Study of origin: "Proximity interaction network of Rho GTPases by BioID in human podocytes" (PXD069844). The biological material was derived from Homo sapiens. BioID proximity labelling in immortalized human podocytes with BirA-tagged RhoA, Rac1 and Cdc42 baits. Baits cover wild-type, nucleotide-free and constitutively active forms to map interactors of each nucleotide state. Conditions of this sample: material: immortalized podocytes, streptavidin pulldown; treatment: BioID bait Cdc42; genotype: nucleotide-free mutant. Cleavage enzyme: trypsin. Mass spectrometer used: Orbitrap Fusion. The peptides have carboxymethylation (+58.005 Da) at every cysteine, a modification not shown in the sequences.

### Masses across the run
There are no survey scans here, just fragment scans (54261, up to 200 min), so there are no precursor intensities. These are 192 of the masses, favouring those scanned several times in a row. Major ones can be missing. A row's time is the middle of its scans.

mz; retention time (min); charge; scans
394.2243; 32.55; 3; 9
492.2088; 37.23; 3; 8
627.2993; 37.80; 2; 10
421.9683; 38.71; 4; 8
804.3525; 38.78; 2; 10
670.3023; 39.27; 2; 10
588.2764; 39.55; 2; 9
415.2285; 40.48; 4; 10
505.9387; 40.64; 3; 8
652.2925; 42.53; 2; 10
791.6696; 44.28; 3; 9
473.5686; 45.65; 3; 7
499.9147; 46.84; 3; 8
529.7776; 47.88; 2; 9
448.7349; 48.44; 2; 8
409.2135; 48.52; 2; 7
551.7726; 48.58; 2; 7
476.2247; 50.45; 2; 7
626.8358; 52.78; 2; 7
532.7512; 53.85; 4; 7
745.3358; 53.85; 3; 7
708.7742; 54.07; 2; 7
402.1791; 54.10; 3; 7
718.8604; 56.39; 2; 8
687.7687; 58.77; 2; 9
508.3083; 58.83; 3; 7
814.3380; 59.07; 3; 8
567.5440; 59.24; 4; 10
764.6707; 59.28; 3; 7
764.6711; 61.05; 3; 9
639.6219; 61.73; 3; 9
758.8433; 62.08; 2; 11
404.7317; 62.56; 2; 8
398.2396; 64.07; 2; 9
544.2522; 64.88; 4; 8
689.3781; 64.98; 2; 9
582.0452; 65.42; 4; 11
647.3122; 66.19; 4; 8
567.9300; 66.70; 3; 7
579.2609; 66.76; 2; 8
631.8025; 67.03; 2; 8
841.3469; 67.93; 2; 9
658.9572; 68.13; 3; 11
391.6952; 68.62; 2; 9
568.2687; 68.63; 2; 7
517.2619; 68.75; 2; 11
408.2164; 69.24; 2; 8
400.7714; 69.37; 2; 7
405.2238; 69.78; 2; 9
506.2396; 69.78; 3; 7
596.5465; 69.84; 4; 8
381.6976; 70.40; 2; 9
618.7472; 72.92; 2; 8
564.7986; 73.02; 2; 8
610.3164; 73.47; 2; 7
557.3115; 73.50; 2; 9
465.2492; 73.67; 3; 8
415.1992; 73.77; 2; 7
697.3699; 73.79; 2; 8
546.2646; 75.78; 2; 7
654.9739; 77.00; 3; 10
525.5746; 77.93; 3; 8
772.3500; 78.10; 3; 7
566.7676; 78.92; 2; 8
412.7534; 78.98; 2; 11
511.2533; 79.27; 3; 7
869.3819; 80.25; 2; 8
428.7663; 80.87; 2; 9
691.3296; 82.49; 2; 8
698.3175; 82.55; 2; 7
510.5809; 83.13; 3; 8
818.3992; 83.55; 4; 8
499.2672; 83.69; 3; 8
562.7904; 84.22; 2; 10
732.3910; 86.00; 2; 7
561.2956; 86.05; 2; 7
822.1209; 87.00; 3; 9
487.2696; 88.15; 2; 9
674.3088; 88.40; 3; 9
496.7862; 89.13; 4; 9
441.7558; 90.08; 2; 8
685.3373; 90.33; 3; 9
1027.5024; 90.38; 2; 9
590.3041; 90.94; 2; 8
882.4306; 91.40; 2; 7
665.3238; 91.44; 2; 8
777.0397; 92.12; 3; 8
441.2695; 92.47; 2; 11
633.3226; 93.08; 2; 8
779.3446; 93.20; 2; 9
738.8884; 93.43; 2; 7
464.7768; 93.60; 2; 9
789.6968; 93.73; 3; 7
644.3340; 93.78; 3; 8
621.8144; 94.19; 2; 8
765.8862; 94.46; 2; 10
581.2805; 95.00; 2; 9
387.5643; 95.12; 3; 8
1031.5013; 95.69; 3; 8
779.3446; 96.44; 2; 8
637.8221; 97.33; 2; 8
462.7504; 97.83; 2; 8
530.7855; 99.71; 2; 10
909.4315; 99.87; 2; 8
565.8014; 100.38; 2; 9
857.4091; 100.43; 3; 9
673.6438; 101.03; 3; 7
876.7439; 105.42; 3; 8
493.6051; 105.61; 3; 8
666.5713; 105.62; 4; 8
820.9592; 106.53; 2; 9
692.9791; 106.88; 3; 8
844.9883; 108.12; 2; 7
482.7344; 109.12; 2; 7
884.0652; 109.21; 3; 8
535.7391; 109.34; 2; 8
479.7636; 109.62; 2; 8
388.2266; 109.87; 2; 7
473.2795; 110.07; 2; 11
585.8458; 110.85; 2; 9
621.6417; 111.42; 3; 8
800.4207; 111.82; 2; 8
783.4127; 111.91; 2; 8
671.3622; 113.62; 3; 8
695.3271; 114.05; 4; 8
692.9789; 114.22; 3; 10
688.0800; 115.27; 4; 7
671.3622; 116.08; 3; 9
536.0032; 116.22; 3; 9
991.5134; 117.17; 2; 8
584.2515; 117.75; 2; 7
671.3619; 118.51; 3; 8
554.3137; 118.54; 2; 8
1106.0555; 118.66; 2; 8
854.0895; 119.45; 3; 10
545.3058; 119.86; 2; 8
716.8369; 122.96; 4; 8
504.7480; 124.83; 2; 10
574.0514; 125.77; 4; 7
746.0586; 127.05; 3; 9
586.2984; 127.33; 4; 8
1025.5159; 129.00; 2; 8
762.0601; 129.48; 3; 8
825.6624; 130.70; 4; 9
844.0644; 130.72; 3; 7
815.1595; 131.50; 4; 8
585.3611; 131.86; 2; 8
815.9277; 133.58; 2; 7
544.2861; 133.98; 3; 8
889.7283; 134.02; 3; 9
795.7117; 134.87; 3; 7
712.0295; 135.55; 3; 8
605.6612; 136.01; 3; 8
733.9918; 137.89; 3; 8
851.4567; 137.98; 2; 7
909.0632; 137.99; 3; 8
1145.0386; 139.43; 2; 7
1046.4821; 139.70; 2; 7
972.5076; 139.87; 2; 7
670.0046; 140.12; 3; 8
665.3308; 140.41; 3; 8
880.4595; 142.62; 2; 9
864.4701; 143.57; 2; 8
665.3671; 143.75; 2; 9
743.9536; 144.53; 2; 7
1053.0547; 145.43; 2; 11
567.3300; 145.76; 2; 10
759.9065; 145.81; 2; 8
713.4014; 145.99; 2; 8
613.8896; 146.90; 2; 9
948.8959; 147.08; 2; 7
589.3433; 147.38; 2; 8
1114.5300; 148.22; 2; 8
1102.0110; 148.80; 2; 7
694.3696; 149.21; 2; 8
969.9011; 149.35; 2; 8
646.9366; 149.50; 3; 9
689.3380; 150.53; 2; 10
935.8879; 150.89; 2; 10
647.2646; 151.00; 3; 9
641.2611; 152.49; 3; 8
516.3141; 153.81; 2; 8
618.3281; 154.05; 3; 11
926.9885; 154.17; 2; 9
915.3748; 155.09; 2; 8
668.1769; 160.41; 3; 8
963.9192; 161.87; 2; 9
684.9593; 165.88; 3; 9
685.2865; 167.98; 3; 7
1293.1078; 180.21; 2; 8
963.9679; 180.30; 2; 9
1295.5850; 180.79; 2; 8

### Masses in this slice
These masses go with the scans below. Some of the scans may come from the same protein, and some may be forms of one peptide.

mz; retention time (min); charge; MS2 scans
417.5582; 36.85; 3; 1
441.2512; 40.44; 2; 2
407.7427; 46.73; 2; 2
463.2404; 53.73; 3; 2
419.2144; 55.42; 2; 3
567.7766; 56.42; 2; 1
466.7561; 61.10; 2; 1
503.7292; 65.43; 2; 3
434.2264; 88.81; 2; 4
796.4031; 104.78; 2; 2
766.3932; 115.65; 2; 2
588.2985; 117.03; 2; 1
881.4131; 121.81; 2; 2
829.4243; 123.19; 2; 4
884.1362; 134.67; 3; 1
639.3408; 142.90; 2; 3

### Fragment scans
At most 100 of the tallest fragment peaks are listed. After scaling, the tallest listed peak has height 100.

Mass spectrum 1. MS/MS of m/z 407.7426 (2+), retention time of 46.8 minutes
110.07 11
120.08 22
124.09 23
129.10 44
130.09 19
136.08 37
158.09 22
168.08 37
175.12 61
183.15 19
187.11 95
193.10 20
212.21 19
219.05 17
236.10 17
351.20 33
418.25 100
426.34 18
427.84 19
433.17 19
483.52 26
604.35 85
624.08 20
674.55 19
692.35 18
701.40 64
Peak assignments: none
What it could be: not identified

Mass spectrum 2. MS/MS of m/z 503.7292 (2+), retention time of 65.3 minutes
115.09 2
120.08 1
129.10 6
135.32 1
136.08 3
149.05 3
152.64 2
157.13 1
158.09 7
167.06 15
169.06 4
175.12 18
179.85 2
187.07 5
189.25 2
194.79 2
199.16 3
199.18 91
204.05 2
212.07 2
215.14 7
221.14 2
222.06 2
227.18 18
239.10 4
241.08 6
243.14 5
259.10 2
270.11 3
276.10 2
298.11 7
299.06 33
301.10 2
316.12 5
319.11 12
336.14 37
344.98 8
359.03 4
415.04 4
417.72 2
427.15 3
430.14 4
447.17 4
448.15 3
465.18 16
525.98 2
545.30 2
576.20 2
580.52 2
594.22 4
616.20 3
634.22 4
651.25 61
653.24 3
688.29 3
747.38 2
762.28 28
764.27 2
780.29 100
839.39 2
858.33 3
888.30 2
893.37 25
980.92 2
Peak assignments: {"780.29": "y6", "199.18": "a2", "651.25": "y5", "336.14": "y2", "762.28": "y6-H2O", "893.37": "y7", "227.18": "b2", "175.12": "y1", "465.18": "y3", "319.11": "y2-NH3", "158.09": "y1-NH3", "215.14": "int. LE-CO", "298.11": "int. EGE-H2O", "241.08": "int. EE-H2O", "316.12": "int. EGE", "187.07": "int. EG", "243.14": "int. LE", "594.22": "y4", "447.17": "y3-H2O", "169.06": "int. EG-H2O", "634.22": "y5-NH3", "448.15": "y3-NH3", "259.10": "int. EE"}
What it could be:
1. LLEGEECR (99%)
Source protein: Keratin, type II cytoskeletal 2 epidermal (KRT2, P35908) (or a close relative), a common contaminant

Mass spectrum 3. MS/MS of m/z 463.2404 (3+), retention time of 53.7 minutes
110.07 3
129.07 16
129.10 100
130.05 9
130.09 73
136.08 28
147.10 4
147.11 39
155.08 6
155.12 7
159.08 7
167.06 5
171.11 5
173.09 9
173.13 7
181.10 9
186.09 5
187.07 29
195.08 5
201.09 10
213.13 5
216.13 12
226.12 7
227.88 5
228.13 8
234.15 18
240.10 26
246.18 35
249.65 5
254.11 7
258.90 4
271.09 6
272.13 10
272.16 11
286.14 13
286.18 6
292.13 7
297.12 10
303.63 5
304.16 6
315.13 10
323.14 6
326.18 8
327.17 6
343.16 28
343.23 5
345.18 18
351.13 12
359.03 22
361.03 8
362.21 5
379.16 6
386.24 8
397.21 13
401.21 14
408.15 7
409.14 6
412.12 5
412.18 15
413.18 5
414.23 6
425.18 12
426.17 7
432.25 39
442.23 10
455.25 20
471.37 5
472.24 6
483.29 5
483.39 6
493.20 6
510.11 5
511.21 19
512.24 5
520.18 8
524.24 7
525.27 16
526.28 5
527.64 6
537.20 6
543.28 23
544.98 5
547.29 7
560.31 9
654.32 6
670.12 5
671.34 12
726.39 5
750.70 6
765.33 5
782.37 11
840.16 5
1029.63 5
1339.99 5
Peak assignments: {"129.10": "y1-H2O", "130.09": "y1-NH3", "147.11": "y1", "246.18": "y2", "543.28": "y5-NH3", "216.13": "y4++", "560.31": "y5", "226.12": "b2", "524.24": "b5-NH3", "414.23": "y4-NH3", "323.14": "b3-H2O"}
What it could be:
1. QPDSLSSIENAVK (90%)
Source protein: Interphotoreceptor matrix proteoglycan 2 (IMPG2, Q9BZV3)

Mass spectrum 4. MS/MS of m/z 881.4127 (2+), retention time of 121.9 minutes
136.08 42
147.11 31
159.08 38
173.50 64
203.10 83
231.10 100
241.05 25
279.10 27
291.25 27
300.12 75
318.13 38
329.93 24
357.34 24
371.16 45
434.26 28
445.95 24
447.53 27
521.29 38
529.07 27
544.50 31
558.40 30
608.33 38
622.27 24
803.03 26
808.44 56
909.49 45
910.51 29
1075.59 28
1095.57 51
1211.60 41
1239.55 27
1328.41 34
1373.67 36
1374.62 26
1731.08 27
Peak assignments: {"231.10": "b2", "203.10": "a2", "300.12": "b3-H2O", "808.44": "y8", "1095.57": "y10", "909.49": "y9", "371.16": "b4-H2O", "136.08": "imm Y", "521.29": "y5", "159.08": "int. SA", "608.33": "y6", "318.13": "b3", "1373.67": "y12", "147.11": "y1", "434.26": "y4", "279.10": "int. YD"}
What it could be:
1. TESAYDWTSLSSSSIK (99%)
Source protein: Ras-associated and pleckstrin homology domains-containing protein 1 (RAPH1, Q70E73)

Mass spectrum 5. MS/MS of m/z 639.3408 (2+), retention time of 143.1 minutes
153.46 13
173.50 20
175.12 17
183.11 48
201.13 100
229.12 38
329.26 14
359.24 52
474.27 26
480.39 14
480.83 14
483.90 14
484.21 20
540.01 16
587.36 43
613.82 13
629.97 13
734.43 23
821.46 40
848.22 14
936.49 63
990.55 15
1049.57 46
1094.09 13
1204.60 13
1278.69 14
Peak assignments: {"201.13": "a2", "936.49": "y8", "359.24": "y3", "1049.57": "y9", "587.36": "y5", "821.46": "y7", "229.12": "b2", "474.27": "y4", "734.43": "y6", "175.12": "y1"}
What it could be:
1. EVLDSFLDLAR (99%)
Source protein: Neutral amino acid transporter B(0) (SLC1A5, Q15758)

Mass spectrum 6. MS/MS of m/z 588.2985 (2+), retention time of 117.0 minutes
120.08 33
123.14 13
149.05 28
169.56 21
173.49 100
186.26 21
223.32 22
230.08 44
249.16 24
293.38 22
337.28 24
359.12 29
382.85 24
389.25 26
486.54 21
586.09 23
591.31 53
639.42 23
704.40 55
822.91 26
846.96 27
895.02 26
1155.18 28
Peak assignments: {"704.40": "y6", "591.31": "y5", "230.08": "b2", "359.12": "b3", "389.25": "y3"}
What it could be:
1. NDELLSDLTR (99%)
Source protein: Pleckstrin homology-like domain family B member 2 (PHLDB2, Q86SQ0)

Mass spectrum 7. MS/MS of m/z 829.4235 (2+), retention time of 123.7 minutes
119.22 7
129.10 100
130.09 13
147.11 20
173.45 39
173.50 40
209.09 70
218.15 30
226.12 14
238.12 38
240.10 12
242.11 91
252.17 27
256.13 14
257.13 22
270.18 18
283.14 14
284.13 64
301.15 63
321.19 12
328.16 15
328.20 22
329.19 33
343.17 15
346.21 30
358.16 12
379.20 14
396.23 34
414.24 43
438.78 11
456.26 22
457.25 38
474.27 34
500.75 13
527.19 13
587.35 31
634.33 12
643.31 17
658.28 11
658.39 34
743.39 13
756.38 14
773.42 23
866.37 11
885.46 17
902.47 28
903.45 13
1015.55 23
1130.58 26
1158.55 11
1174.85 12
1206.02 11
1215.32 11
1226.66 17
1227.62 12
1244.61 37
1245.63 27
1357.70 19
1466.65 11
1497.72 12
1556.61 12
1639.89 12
Peak assignments: none
What it could be: unassigned

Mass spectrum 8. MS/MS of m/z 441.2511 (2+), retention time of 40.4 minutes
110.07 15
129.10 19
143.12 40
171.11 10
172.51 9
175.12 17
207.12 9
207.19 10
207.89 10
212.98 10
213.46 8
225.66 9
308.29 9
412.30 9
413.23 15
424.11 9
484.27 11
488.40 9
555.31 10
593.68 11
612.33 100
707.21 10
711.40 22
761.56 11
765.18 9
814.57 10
Peak assignments: {"612.33": "y6", "143.12": "a2", "711.40": "y7", "175.12": "y1", "413.23": "y3", "110.07": "imm H", "484.27": "y4", "171.11": "b2", "555.31": "y5"}
What it could be:
1. GLVGAAHTR (99%)
Source protein: Tubby-related protein 3 (TULP3, O75386)

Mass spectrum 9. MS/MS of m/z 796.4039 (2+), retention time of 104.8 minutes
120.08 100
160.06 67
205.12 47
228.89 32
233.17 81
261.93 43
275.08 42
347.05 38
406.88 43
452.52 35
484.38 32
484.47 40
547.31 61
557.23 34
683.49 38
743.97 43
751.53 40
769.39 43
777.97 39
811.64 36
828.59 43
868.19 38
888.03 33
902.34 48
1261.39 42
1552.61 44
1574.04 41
Peak assignments: none
What it could be: not identified

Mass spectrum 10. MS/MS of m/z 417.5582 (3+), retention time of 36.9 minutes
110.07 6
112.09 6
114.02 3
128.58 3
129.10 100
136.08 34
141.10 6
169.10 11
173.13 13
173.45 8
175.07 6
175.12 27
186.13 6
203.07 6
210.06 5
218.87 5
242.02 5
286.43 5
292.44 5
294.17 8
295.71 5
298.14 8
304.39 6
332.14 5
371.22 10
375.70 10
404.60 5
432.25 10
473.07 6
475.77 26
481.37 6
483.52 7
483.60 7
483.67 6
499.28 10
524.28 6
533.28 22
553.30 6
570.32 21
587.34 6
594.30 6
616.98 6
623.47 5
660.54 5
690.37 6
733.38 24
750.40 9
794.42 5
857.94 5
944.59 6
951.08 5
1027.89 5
Peak assignments: {"136.08": "imm Y", "175.12": "y1", "475.77": "y8++", "733.38": "y6-NH3", "533.28": "y9++", "570.32": "y5-NH3", "169.10": "b2-NH3", "375.70": "y6++", "499.28": "y4-NH3", "432.25": "y7++", "371.22": "y3-NH3", "750.40": "y6", "294.17": "y5++", "186.13": "b2", "203.07": "int. DS", "112.09": "imm R-NH3", "524.28": "y9-H2O++", "587.34": "y5", "175.07": "int. DS-CO"}
What it could be:
1. GKDSLYAQGRR (99%)
Source protein: Ribosomal protein eL42-like (RPL36AL, Q969Q0)

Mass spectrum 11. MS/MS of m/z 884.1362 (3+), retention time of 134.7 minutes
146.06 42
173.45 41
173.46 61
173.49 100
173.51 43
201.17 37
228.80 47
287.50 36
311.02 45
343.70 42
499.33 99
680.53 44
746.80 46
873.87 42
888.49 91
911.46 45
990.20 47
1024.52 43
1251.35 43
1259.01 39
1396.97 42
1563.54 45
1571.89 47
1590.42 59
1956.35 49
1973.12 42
Peak assignments: {"499.33": "y5", "888.49": "y9", "911.46": "b8", "1024.52": "b9"}
What it could be:
1. LPSQENELLENPSVVLSTNSPAALK (60%)
Source protein: Rho guanine nucleotide exchange factor 26 (ARHGEF26, Q96DR7), if the peptide is right

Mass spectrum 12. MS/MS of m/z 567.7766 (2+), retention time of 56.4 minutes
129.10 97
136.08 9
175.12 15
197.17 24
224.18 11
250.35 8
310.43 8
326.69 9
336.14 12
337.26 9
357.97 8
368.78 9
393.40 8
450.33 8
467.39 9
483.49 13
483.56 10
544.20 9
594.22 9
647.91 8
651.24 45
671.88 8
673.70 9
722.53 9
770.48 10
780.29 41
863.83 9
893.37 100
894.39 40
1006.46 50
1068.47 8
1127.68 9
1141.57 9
Compared with scan 2, this peptide measures about 128.09 Da heavier. Shared peaks include scan 2's y1, y2, y4, y5, y6 and y7.
Peak assignments: {"893.37": "y7", "1006.46": "y8", "651.24": "y5", "780.29": "y6", "175.12": "y1", "336.14": "y2", "224.18": "b2-H2O", "337.26": "b3-H2O", "594.22": "y4", "326.69": "b6-H2O++"}
What it could be:
1. KLLEGEECR (99%)
Source protein: Keratin, type II cytoskeletal 2 epidermal (KRT2, P35908) (or a close relative), a common contaminant

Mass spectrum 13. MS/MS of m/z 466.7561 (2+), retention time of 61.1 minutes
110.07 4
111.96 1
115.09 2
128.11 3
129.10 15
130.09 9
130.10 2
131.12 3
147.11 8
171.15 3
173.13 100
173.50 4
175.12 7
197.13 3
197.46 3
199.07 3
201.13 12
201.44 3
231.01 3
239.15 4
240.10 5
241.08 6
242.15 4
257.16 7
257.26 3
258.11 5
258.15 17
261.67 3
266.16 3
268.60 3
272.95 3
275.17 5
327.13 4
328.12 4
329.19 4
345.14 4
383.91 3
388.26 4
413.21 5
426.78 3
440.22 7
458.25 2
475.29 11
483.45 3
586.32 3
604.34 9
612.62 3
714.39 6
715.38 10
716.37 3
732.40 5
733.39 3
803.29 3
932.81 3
Peak assignments: {"173.13": "a2", "258.15": "y2-NH3", "129.10": "y1-H2O", "201.13": "b2", "475.29": "y4", "715.38": "y6-NH3", "604.34": "y5", "130.09": "y1-NH3", "147.11": "y1", "440.22": "b4-H2O", "257.16": "y2-H2O", "714.39": "y6-H2O", "275.17": "y2", "258.11": "int. QE", "240.10": "int. QE-H2O", "732.40": "y6", "388.26": "y3", "329.19": "b3", "458.25": "p-NH3++"}
What it could be:
1. SLQESLQK (99%)
Source protein: Rho-associated protein kinase 1 (ROCK1, Q13464)

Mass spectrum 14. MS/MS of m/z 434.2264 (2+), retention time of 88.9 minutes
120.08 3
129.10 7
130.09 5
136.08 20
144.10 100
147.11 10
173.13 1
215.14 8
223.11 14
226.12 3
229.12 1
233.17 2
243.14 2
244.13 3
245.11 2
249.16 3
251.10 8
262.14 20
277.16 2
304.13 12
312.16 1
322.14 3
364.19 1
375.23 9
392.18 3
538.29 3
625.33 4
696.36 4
Peak assignments: {"136.08": "imm Y", "147.11": "y1", "375.23": "y3", "129.10": "y1-H2O", "130.09": "y1-NH3", "538.29": "y4", "312.16": "b3-H2O", "173.13": "a2"}
What it could be:
1. SLEYDIK (50%)
2. SLEYIDK (5%)
The peaks leave doubt about the order of one residue pair.
Source protein: Collagen alpha-1(XXVIII) chain (COL28A1, Q2UY09), if the peptide is right

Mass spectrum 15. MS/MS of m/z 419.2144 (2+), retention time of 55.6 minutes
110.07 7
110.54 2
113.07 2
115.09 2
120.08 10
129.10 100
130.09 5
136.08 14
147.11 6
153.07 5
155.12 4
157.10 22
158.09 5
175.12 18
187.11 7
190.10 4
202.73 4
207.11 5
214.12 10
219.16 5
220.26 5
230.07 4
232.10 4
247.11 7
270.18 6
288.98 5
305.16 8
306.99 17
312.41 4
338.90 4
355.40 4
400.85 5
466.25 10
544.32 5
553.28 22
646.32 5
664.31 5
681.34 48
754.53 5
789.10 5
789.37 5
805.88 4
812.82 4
Peak assignments: {"129.10": "a2", "681.34": "y7", "553.28": "y5", "157.10": "b2", "175.12": "y1", "214.12": "b3", "120.08": "imm F", "466.25": "y4", "305.16": "y2-NH3", "664.31": "y7-NH3", "158.09": "y1-NH3"}
What it could be:
1. GVGASGSFR (99%)
Source protein: Histone H1.0 (H1-0, P07305)

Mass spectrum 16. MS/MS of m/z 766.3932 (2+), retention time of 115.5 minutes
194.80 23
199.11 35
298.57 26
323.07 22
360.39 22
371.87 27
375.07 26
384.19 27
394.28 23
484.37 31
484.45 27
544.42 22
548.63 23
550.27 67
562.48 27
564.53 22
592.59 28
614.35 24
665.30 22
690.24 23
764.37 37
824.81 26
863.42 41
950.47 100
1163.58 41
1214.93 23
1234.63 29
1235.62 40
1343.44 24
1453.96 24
Peak assignments: {"950.47": "y8", "550.27": "y4", "1163.58": "y10", "764.37": "y6", "1234.63": "y11", "384.19": "int. PTAN", "665.30": "y5"}
What it could be:
1. VPTANVSVVDLTCR (99%)
Source protein: Glyceraldehyde-3-phosphate dehydrogenase (GAPDH, P04406)

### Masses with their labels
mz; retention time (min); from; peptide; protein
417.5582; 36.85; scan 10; GKDSLYAQGRR; RPL36AL
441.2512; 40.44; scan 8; GLVGAAHTR; TULP3
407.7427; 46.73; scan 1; unlabelled; -
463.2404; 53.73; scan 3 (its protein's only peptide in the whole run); QPDSLSSIENAVK; IMPG2 (rests on one peptide)
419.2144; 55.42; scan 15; GVGASGSFR; H1-0
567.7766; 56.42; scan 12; KLLEGEECR; KRT2 (or a close relative), a contaminant
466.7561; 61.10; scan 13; SLQESLQK; ROCK1
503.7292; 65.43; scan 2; LLEGEECR; KRT2 (or a close relative), a contaminant
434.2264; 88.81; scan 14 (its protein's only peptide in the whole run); SLEYDIK (only a guess); COL28A1, if the peptide is right (rests on one peptide)
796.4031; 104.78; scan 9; unlabelled; -
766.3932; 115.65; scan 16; VPTANVSVVDLTCR; GAPDH
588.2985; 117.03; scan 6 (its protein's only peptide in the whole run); NDELLSDLTR; PHLDB2 (rests on one peptide)
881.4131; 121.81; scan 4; TESAYDWTSLSSSSIK; RAPH1
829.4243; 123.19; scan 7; unlabelled; -
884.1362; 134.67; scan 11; LPSQENELLENPSVVLSTNSPAALK (uncertain); ARHGEF26, if the peptide is right
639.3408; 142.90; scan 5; EVLDSFLDLAR; SLC1A5

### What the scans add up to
- Scans 2 and 12: 2 peptides of Keratin, type II cytoskeletal 2 epidermal (KRT2, P35908), a common contaminant. These scans cover residues 482-490 of its 639 residues. Each could also come from a close relative.